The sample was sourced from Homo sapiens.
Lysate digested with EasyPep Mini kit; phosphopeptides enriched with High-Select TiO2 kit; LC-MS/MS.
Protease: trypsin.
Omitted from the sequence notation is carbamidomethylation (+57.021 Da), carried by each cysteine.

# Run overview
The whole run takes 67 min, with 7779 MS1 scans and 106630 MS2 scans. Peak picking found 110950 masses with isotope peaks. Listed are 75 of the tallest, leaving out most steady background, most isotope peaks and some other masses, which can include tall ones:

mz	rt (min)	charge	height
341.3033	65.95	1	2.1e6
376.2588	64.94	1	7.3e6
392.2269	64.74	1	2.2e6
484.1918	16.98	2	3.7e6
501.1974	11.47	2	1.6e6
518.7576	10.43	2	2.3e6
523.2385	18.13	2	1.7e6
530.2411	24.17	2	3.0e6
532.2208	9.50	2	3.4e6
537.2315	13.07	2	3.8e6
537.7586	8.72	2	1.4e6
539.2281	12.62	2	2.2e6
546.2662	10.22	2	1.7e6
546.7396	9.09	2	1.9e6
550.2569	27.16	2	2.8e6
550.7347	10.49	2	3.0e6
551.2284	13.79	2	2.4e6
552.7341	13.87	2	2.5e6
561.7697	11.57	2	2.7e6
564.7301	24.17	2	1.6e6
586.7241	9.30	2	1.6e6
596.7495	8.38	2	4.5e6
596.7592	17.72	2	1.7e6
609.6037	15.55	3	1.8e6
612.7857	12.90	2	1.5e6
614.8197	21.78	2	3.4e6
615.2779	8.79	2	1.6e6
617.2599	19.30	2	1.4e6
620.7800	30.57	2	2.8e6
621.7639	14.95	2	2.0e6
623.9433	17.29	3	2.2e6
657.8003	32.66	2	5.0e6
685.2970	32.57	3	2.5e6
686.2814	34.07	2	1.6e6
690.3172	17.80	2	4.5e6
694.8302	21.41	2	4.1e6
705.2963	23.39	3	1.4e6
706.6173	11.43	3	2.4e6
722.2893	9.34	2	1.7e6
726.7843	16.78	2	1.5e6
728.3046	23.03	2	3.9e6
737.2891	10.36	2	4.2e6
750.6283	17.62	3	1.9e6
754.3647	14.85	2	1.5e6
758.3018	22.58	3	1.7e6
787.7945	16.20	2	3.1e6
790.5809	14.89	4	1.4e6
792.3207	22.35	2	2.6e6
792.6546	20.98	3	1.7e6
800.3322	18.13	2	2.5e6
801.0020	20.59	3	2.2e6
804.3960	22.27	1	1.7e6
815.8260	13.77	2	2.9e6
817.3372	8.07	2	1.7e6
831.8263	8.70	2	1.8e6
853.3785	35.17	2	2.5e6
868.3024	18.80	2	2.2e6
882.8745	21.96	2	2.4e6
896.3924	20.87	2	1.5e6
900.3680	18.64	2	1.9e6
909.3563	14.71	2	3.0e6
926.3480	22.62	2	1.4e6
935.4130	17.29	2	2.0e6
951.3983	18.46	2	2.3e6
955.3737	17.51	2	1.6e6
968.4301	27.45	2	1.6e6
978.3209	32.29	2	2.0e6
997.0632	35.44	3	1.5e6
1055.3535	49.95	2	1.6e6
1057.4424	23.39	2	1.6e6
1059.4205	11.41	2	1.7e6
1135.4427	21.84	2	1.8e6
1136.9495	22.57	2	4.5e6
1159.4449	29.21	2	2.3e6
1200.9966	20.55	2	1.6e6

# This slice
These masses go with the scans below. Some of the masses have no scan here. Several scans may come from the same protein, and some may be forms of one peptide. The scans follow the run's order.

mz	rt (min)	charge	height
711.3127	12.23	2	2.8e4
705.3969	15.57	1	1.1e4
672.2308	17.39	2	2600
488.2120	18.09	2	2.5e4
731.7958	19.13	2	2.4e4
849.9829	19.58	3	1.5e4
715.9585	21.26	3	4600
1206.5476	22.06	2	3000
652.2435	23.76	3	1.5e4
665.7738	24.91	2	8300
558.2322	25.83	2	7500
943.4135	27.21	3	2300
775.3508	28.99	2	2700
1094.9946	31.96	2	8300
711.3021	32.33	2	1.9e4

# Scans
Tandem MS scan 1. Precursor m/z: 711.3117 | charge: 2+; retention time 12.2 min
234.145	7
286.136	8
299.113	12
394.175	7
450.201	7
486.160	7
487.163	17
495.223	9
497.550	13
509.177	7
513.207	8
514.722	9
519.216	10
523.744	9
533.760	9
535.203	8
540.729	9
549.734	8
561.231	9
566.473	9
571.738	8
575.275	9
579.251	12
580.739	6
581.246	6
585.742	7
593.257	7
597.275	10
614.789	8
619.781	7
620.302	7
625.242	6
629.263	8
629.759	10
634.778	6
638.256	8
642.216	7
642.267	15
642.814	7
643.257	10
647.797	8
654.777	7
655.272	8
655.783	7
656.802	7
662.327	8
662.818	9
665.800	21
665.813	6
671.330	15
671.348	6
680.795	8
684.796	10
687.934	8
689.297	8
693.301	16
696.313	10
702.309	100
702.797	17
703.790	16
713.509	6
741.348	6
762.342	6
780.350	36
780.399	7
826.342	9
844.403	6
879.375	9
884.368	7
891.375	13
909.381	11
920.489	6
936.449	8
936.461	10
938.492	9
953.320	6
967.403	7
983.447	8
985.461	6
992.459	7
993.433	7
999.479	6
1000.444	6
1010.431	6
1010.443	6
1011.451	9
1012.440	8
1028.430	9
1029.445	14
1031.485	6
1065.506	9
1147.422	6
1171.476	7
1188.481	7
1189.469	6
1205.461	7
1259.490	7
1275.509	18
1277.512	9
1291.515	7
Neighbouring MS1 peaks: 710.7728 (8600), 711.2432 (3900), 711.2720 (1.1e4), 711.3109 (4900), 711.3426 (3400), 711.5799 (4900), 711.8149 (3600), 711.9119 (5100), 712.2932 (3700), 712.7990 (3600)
Fragment matches: 234.15 y2, 394.18 y3, 495.22 y4, 780.35 y7, 936.46 y8, 1065.51 y9, 654.78 y10++, 486.16 b3, 642.27 b4, 826.34 b6, 1028.43 b8, 514.72 b8++, 1188.48 b9, 1275.51 b10, 638.26 b10++, 579.25 y5-NH3, 762.34 y7-H2O, 1291.52 y10-NH3, 625.24 b4-NH3, 909.38 b7-H2O, 1010.43 b8-H2O, 585.74 b9-H2O++, 629.26 b10-H2O++, 1000.44 a8, 662.33 prec-H3PO4++, 702.31 prec-H2O++, 702.80 prec-NH3++
Sequence: IY(ph)ERPSTTCSK
Estimated probability: 99%
Protein: Katanin p80 WD40 repeat-containing subunit B1 (KATNB1, Q9BVA0)

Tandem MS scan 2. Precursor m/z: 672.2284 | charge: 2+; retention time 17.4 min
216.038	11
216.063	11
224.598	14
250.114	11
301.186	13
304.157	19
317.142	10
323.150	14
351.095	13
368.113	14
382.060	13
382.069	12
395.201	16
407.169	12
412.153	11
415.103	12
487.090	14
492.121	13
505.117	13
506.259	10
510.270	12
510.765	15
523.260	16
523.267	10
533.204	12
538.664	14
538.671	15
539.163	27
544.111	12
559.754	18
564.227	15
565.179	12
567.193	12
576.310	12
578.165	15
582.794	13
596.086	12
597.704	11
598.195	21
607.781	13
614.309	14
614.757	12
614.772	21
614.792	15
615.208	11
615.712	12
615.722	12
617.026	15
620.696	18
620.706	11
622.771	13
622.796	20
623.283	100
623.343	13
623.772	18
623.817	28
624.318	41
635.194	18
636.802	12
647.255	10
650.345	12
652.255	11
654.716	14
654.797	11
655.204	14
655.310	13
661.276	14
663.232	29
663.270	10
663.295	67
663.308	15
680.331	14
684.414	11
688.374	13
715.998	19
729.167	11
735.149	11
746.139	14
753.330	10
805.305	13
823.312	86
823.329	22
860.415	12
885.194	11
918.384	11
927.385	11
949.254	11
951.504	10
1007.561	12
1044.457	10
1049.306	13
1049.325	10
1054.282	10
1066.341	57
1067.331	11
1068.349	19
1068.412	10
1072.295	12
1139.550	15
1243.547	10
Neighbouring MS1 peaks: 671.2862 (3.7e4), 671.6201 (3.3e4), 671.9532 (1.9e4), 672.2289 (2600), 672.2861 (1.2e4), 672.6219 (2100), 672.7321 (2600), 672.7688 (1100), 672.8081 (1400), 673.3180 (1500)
Fragment matches: 395.20 y3, 523.26 y4, 823.31 y6, 412.15 y6++, 1066.34 y7, 615.21 y8++, 578.17 b4, 949.25 b6, 1049.33 y7-NH3, 250.11 a2, 663.23 prec-H2O++, 615.71 y8++ isotope
Sequence: NYY(ph)GY(ph)QGYR
Estimated probability: 99%
Protein: Heterogeneous nuclear ribonucleoprotein U-like protein 2 (HNRNPUL2, Q1KMD3)

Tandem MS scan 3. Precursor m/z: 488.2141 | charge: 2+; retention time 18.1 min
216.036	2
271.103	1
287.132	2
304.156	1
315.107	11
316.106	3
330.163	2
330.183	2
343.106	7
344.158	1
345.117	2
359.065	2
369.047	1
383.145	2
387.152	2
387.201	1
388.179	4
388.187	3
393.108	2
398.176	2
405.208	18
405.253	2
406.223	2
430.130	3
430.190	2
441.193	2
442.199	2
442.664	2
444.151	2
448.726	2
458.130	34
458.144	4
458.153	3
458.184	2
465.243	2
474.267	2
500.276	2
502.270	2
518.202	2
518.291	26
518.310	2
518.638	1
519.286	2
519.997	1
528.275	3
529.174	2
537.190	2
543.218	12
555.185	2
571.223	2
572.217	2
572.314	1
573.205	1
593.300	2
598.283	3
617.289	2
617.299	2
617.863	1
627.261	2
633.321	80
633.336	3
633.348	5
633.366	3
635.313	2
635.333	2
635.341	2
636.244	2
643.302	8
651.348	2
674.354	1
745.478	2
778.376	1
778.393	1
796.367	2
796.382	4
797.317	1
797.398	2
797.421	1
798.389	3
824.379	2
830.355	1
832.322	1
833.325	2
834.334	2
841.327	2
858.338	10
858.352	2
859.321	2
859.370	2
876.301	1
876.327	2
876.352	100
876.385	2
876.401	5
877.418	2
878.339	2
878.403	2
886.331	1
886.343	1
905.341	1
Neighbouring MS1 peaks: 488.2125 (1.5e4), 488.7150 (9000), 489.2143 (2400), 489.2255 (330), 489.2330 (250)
Fragment matches: 304.16 y2, 405.21 y3, 518.29 y4, 633.32 y5, 876.35 y6, 343.11 b2, 458.13 b3, 571.22 b4, 287.13 y2-NH3, 387.20 y3-H2O, 388.18 y3-NH3, 500.28 y4-H2O, 858.34 y6-H2O, 859.32 y6-NH3, 315.11 a2, 430.13 a3, 543.22 a4, 330.16 int. DIT, 359.07 int. Y(ph)D
Sequence: VY(ph)DITER
Estimated probability: 99%
Protein: Putative RNA polymerase II subunit B1 CTD phosphatase RPAP2 (RPAP2, Q8IXW5)

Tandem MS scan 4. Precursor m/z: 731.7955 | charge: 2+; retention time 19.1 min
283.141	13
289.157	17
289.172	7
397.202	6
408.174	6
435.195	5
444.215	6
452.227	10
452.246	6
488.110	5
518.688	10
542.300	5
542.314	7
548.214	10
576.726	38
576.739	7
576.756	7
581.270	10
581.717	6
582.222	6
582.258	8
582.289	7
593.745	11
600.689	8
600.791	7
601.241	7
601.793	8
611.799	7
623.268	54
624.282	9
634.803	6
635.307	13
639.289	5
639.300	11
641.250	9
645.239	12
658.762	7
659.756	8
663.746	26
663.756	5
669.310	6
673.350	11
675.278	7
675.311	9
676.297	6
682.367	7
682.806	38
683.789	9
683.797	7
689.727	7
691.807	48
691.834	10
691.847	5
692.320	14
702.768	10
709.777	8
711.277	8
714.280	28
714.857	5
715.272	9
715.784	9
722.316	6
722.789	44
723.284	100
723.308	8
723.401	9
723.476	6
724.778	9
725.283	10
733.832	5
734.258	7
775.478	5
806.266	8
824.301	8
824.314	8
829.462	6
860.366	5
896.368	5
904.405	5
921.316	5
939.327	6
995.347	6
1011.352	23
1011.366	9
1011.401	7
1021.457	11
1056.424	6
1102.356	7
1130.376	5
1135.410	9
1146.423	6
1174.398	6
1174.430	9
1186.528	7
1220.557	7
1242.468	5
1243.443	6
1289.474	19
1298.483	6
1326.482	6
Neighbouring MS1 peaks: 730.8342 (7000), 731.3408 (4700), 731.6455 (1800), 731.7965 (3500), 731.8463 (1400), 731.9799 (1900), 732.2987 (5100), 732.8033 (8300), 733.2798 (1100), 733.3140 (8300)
Fragment matches: 452.23 y3, 581.27 y4, 824.30 y5, 939.33 y6, 548.21 y7++, 576.73 y8++, 639.29 b5, 1011.37 b7, 1174.43 b8, 435.20 y3-NH3, 921.32 y6-H2O, 1135.41 y8-NH3, 1298.48 y9-NH3, 283.14 a2, 682.81 prec-H3PO4++, 722.79 prec-H2O++, 723.28 prec-NH3++, 488.11 int. DY(ph)E
Sequence: FYGRDY(ph)EYNR
Estimated probability: 99%
Protein: Heterogeneous nuclear ribonucleoprotein U-like protein 2 (HNRNPUL2, Q1KMD3)

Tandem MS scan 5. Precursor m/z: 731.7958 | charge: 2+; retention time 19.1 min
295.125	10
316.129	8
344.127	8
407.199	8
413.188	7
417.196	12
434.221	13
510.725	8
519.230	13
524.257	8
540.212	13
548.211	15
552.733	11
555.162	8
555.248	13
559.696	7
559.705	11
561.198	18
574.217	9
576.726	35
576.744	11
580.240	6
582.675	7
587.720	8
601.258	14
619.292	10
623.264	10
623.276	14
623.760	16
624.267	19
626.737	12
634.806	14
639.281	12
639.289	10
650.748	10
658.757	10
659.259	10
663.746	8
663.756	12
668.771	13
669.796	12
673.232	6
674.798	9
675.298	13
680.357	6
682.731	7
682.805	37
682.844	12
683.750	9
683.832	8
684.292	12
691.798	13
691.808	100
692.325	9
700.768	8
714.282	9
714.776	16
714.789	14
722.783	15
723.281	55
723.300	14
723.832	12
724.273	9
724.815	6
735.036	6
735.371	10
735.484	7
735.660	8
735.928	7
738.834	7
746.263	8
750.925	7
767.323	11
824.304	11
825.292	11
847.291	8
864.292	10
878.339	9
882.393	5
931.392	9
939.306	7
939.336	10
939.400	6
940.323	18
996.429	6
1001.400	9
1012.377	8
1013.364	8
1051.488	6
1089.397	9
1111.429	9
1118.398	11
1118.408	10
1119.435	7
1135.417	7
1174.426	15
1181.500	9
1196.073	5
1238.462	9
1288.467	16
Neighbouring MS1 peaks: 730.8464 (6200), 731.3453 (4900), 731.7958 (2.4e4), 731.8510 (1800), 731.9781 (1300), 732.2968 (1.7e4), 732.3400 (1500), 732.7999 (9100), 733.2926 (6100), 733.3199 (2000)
The same precursor as scan 4 and at about the same time. A modification may sit on another residue here, which would move the fragments between the two sites. Shared peaks include scan 4's b5, b8, y5, y6, y7++ and y8++.
Fragment matches: 824.30 y5, 939.34 y6, 548.21 y7++, 576.73 y8++, 524.26 b4, 639.29 b5, 931.39 b7, 1174.43 b8, 587.72 b8++, 1288.47 b9, 1135.42 y8-NH3, 682.81 prec-H3PO4++, 722.78 prec-H2O++, 723.28 prec-NH3++
Sequence: FYGRDYEY(ph)NR
Estimated probability: 85%
Runners-up: FYGRDY(ph)EYNR (prob. 10%)
Positional isomers that this scan does not fully resolve.
Protein: Heterogeneous nuclear ribonucleoprotein U-like protein 2 (HNRNPUL2, Q1KMD3)

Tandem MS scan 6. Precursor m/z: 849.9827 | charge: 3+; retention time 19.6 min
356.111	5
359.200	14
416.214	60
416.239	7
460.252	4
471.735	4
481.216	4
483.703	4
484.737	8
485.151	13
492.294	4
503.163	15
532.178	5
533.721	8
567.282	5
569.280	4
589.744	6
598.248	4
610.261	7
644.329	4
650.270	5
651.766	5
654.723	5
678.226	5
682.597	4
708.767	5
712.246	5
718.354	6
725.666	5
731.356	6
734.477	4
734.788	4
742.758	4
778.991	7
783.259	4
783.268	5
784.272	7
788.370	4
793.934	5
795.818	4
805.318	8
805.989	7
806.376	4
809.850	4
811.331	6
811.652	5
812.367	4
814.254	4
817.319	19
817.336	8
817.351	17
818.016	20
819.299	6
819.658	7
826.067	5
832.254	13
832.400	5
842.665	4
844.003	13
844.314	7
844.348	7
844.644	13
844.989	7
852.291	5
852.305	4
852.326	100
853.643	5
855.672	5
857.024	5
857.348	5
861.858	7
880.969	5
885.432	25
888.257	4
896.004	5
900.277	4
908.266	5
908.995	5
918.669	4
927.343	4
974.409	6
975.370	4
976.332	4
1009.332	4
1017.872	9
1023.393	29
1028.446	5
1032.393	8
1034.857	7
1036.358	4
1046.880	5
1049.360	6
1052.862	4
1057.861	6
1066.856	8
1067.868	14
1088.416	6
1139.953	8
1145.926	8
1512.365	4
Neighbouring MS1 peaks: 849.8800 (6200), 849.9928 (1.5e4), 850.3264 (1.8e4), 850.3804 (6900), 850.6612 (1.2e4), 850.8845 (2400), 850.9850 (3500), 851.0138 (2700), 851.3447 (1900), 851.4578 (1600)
Fragment matches: 416.21 y4, 644.33 y6, 731.36 y7, 788.37 y8, 885.43 y9, 533.72 y10++, 598.25 y11++, 1023.39 y18++, 503.16 b4, 832.25 b13++, 1066.86 b18++, 484.74 y10-H3PO4++, 589.74 y11-NH3++, 974.41 y18-H3PO4++, 356.11 b3-H2O, 485.15 b4-H2O, 783.27 b13-H3PO4++, 900.28 b15-H2O++, 1017.87 b18-H3PO4++, 1057.86 b18-H2O++, 817.32 prec-H3PO4+++, 844.31 prec-NH3+++, 844.64 prec-NH3+++ isotope
Sequence: EEDEPEERS(ph)GDET(ph)PGSEVPGDK
Estimated probability: 90%
Protein: Heterogeneous nuclear ribonucleoprotein U-like protein 2 (HNRNPUL2, Q1KMD3)

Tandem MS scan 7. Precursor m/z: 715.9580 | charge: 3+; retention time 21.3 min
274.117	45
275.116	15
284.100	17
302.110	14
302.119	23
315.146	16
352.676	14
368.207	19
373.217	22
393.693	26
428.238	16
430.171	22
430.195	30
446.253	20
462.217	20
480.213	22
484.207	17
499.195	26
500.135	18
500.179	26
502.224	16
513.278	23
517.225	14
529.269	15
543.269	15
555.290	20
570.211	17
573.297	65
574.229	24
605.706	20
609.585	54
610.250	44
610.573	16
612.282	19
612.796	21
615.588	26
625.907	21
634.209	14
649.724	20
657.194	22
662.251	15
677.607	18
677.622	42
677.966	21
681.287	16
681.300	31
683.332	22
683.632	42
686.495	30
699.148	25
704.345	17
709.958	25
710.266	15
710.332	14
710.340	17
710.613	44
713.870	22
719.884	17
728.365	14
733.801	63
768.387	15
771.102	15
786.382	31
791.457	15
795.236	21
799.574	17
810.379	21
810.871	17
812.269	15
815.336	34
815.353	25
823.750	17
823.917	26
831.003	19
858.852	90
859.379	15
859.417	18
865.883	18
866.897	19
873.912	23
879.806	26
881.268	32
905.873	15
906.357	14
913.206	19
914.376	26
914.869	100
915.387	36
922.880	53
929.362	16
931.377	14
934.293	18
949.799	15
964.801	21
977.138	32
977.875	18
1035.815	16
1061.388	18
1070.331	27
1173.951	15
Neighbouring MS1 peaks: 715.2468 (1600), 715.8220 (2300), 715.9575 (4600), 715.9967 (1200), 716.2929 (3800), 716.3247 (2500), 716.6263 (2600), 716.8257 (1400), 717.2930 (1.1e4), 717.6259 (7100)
Fragment matches: 446.25 y3, 786.38 y6, 393.69 y6++, 462.22 y7++, 612.28 y9++, 733.80 y10++, 815.34 y11++, 858.85 y12++, 922.88 y13++, 615.59 y13+++, 302.11 b2, 430.17 b3, 428.24 y3-H2O, 543.27 y4-H2O, 768.39 y6-H2O, 914.38 y13-NH3++, 284.10 b2-H2O, 499.20 b4-H2O, 500.18 b4-NH3, 662.25 b5-H2O, 977.88 b14-NH3++, 274.12 a2, 709.96 prec-H2O+++, 657.19 int. SYY(ph)Y
Sequence: DWQSYY(ph)YHHPQDRDR
Estimated probability: 80%
Runners-up: DWQSYYY(ph)HHPQDRDR (prob. 20%)
Positional isomers that this scan does not fully resolve.
Protein: Heterogeneous nuclear ribonucleoprotein U-like protein 2 (HNRNPUL2, Q1KMD3)

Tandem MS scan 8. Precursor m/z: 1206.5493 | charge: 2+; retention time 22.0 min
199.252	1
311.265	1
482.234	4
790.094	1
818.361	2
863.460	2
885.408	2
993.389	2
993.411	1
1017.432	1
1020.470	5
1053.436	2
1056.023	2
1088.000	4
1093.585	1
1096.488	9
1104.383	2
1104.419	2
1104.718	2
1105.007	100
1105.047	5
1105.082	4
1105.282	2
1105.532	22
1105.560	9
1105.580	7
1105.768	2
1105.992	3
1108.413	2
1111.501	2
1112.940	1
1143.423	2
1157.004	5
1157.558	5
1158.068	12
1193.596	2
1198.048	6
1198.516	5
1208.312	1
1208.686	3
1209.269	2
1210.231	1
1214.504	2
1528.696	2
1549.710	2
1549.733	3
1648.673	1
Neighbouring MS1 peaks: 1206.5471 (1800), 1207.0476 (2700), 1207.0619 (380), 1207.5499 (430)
Fragment matches: no ion series assigned
Sequence: no reliable match

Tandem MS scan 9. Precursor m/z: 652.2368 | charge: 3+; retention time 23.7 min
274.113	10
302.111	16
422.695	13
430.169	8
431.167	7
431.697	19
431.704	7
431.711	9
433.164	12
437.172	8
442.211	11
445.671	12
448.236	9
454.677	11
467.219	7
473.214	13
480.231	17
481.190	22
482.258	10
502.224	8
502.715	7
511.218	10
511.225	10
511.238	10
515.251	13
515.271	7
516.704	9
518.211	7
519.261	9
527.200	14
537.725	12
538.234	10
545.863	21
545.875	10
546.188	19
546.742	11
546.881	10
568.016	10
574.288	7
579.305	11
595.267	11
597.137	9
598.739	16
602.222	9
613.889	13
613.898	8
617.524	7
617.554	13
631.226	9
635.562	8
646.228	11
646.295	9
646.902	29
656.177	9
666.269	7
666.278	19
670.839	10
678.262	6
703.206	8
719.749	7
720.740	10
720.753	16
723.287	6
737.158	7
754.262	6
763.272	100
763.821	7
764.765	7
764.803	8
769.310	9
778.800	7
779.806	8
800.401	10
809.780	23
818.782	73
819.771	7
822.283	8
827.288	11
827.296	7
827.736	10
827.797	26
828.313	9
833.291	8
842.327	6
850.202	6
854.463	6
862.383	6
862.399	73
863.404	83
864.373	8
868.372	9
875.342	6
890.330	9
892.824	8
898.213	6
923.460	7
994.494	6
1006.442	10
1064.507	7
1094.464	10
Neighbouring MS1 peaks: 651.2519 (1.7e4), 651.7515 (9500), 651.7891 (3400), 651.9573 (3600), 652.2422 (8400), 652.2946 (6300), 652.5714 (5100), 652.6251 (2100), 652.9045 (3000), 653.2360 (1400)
Fragment matches: 515.25 y4, 516.70 y7++, 719.75 y9++, 763.27 y10++, 827.30 y11++, 613.89 y12+++, 302.11 b2, 430.17 b3, 720.74 b9++, 833.29 b11++, 754.26 y10-H2O++, 818.78 y11-NH3++, 646.23 prec-H2O+++, 737.16 int. SYY(ph)Y(ph)
Sequence: DWQSYY(ph)Y(ph)HHPQDR
Estimated probability: 45%
Runners-up: DWQSY(ph)YY(ph)HHPQDR (prob. 45%)
Positional isomers that this scan does not fully resolve.
Protein: Heterogeneous nuclear ribonucleoprotein U-like protein 2 (HNRNPUL2, Q1KMD3)

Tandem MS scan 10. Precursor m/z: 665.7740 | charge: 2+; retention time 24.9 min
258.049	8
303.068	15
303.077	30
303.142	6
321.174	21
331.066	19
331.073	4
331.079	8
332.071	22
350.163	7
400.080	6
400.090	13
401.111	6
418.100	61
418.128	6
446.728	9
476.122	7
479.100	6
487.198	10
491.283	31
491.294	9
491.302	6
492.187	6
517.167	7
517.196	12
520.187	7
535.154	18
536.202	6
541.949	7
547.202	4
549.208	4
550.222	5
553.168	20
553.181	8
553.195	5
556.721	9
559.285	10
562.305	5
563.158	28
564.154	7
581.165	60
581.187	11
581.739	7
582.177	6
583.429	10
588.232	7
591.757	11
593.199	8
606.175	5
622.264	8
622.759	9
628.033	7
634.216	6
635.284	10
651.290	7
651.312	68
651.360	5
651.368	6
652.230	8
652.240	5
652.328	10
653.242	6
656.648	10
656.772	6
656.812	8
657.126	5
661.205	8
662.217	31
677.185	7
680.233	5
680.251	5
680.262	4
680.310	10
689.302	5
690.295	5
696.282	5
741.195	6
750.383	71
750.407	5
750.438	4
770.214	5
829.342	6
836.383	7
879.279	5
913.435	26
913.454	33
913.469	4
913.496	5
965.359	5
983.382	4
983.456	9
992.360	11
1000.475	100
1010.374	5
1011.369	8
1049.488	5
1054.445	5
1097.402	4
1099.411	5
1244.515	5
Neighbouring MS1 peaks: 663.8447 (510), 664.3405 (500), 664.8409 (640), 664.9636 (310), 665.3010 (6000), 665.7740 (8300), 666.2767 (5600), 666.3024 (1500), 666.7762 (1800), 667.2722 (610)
Fragment matches: 321.17 y3, 491.28 y5, 651.31 y6, 750.38 y7, 913.45 y8, 1000.48 y9, 622.26 y10++, 331.07 b2, 418.10 b3, 581.17 b4, 680.23 b5, 1010.37 b8, 1097.40 b9, 983.46 y9-NH3, 400.09 b3-H2O, 563.16 b4-H2O, 662.22 b5-H2O, 879.28 b7-H2O, 992.36 b8-H2O, 303.08 a2, 553.17 a4, 652.24 a5, 656.77 prec-H2O++, 593.20 int. Y(ph)SYV
Sequence: SY(ph)SYVCGISSK
Estimated probability: 99%
Protein: GMP synthase [glutamine-hydrolyzing] (GMPS, P49915)

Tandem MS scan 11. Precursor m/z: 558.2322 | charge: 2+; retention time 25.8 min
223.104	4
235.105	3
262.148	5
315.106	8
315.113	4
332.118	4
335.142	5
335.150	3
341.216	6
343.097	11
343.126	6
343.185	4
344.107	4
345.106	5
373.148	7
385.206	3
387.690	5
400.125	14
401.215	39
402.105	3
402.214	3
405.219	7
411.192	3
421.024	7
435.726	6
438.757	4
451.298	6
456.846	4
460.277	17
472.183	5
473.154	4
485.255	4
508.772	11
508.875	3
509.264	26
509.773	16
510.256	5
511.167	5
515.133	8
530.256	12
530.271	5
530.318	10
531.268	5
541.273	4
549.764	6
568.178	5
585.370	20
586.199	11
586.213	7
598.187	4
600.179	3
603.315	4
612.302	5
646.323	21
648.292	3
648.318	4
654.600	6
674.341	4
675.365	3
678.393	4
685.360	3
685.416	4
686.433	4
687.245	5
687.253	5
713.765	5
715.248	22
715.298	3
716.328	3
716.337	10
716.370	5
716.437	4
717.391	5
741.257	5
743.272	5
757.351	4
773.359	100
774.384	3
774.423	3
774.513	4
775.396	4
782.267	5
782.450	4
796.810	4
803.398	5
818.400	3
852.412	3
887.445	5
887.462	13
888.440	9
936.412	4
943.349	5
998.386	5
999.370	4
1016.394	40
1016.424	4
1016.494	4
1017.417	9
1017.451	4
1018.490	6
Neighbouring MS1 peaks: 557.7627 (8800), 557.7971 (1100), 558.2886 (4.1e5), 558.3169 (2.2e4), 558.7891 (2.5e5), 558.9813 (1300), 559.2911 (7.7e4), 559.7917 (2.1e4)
Fragment matches: 401.22 y3, 530.26 y4, 716.34 y5, 773.36 y6, 1016.39 y7, 400.13 b3, 586.21 b4, 715.25 b5, 998.39 y7-H2O, 999.37 y7-NH3, 315.11 a2, 687.25 a5
Sequence: VY(ph)GWEPER
Estimated probability: 99%
Protein: Katanin p80 WD40 repeat-containing subunit B1 (KATNB1, Q9BVA0)

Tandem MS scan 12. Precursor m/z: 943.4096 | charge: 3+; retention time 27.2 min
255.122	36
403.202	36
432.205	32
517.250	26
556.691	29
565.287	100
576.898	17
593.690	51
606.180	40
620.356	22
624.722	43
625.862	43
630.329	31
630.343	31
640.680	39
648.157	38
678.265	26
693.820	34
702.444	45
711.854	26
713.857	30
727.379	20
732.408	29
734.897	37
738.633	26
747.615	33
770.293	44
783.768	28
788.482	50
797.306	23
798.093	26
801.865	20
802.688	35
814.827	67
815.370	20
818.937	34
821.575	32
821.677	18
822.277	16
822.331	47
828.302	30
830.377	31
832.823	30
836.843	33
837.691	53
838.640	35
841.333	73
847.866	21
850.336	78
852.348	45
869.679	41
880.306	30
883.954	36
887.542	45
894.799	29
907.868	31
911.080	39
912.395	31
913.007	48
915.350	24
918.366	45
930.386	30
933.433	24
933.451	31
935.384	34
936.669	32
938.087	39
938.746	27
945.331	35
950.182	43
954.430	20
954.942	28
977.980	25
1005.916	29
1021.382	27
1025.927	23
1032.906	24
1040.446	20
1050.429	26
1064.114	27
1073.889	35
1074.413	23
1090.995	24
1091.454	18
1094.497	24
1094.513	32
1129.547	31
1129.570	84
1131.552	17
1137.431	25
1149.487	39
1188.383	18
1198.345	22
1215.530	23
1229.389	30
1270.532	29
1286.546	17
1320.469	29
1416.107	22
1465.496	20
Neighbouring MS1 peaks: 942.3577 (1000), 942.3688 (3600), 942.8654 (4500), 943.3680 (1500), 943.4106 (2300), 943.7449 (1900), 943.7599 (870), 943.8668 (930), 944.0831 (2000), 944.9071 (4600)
Fragment matches: 403.20 y3, 517.25 y4, 630.33 y5, 933.43 y8, 1129.57 y10, 565.29 y10++, 1286.55 y23++, 814.83 b14++, 850.34 b15++, 1005.92 b18++, 1270.53 b23++, 930.39 y17-NH3++, 935.38 b8-NH3, 841.33 b15-H2O++, 1091.45 b20-NH3++
Sequence: KQS(ph)ATNLESEEDSEAPVDSTLNNNR
Estimated probability: 50%
Runners-up: KQSAT(ph)NLESEEDSEAPVDSTLNNNR (prob. 30%); KQSATNLES(ph)EEDSEAPVDSTLNNNR (prob. 5%)
Positional isomers that this scan does not fully resolve.
Protein: Glutamine and serine-rich protein 1 (QSER1, Q2KHR3)

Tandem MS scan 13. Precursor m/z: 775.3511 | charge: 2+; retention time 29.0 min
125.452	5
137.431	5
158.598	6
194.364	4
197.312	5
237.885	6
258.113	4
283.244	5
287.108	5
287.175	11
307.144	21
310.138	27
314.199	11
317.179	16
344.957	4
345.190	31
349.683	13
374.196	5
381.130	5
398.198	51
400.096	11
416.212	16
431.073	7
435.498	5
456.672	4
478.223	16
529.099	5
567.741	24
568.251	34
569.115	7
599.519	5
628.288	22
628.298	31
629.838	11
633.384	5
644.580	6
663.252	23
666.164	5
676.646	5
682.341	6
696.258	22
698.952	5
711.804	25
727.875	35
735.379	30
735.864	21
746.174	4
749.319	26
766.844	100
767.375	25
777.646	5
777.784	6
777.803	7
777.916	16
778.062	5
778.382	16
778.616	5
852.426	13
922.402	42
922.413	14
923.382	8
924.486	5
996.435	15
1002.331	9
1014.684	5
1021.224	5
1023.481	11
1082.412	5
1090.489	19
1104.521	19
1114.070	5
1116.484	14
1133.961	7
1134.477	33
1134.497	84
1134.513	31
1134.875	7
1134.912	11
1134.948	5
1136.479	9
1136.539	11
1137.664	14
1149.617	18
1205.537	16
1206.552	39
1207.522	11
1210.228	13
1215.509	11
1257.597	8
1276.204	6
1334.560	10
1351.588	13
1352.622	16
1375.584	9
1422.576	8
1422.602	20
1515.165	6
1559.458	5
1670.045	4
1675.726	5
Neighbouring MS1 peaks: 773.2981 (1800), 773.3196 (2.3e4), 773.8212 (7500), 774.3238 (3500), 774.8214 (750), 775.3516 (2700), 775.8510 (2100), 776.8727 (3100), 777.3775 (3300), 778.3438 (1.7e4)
Fragment matches: 922.40 y6, 1134.48 y8, 567.74 y8++, 1205.54 y9, 1334.56 y10, 416.21 b4, 628.30 b6, 1375.58 b11, 1116.48 y8-H2O, 398.20 b4-H2O, 317.18 a3, 766.84 prec-NH3++
Sequence: KSEAPDYY(ph)EVIR
Estimated probability: 70%
Runners-up: KSEAPDY(ph)YEVIR (prob. 15%)
Positional isomers that this scan does not fully resolve.
Protein: Histone acetyltransferase KAT2A (KAT2A, Q92830)

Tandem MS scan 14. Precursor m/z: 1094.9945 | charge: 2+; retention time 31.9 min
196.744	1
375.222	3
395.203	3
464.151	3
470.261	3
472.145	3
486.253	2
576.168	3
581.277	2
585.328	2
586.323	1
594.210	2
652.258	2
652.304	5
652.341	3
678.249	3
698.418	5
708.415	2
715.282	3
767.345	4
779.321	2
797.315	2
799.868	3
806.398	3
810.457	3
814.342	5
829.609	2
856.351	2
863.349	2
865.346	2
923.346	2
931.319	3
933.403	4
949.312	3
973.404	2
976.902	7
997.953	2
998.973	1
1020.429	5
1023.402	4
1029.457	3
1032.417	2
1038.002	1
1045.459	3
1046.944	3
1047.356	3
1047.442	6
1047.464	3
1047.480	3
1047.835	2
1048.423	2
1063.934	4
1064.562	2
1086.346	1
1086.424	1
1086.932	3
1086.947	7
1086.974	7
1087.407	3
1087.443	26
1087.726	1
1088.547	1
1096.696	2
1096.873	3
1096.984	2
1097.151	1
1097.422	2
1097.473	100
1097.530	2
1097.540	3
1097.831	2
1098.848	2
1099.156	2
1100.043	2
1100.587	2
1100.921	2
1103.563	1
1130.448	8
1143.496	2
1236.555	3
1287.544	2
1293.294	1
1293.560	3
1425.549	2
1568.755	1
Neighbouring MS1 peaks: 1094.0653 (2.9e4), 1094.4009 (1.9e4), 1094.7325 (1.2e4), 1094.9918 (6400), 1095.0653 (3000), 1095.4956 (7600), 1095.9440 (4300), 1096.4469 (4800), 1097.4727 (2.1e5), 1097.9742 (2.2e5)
Fragment matches: 375.22 y3, 486.25 b4, 585.33 b5, 698.42 b6, 1086.42 y8-H2O, 1087.41 y8-NH3
Sequence: KVEEVLEEEEEEY(ph)VVEK
Estimated probability: 90%
Protein: Chromobox protein homolog 1 (CBX1, P83916)

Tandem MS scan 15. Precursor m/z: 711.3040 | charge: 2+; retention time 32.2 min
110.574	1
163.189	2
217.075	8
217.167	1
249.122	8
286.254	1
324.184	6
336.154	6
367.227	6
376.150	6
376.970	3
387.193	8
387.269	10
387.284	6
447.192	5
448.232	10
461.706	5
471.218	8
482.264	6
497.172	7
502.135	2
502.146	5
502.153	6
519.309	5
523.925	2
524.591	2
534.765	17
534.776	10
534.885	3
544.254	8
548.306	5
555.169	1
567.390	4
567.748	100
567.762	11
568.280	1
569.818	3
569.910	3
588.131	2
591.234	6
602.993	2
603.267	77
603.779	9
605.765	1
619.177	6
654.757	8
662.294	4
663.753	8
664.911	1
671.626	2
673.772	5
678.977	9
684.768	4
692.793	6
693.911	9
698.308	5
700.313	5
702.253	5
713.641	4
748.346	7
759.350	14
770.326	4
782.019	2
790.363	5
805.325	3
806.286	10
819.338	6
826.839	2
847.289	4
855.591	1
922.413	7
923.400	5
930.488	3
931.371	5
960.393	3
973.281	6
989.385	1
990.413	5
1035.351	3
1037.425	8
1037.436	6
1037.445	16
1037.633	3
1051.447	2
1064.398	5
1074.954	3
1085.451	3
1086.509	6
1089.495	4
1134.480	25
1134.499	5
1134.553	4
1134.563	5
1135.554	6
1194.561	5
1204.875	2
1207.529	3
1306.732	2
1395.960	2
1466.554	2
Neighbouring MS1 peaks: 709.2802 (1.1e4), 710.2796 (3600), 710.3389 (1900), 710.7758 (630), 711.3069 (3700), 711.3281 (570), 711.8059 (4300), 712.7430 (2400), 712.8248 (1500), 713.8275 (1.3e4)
Fragment matches: 387.27 y3, 759.35 y5, 922.41 y6, 461.71 y6++, 1037.44 y7, 1134.48 y8, 567.75 y8++, 603.27 y9++, 1035.35 b8, 376.15 int. PDY, 447.19 int. APDY, 619.18 int. PDYY(ph), 847.29 int. PDYY(ph)EV
Sequence: SEAPDYY(ph)EVIR
Estimated probability: 98%
Protein: Histone acetyltransferase KAT2A (KAT2A, Q92830)

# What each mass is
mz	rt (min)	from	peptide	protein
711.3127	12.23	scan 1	IY(ph)ERPSTTCSK	KATNB1
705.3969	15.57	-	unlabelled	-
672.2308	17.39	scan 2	NYY(ph)GY(ph)QGYR	HNRNPUL2
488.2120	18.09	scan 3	VY(ph)DITER	RPAP2
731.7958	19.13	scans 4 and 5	FYGRDY(ph)EYNR	HNRNPUL2
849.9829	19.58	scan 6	EEDEPEERS(ph)GDET(ph)PGSEVPGDK	HNRNPUL2
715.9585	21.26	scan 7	DWQSYY(ph)YHHPQDRDR (site uncertain)	HNRNPUL2
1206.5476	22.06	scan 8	unlabelled	-
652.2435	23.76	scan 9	DWQSYY(ph)Y(ph)HHPQDR (site uncertain)	HNRNPUL2
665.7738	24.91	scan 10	SY(ph)SYVCGISSK	GMPS
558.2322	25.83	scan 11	VY(ph)GWEPER	KATNB1
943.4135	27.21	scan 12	KQS(ph)ATNLESEEDSEAPVDSTLNNNR (site uncertain)	QSER1
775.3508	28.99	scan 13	KSEAPDYY(ph)EVIR (site uncertain)	KAT2A
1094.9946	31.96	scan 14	KVEEVLEEEEEEY(ph)VVEK	CBX1
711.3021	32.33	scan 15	SEAPDYY(ph)EVIR	KAT2A

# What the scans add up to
- Scans 1 and 11: 2 peptides of Katanin p80 WD40 repeat-containing subunit B1 (KATNB1, Q9BVA0). These scans cover residues 256-263 and 336-346 of its 655 residues.
- Scans 2, 4, 5, 6, 7 and 9: 5 peptides of Heterogeneous nuclear ribonucleoprotein U-like protein 2 (HNRNPUL2, Q1KMD3). These scans cover residues 153-174, 701-710, 721-735 and 739-747 of its 747 residues.
- Scans 13 and 15: 2 peptides of Histone acetyltransferase KAT2A (KAT2A, Q92830). These scans cover residues 759-770 of its 837 residues.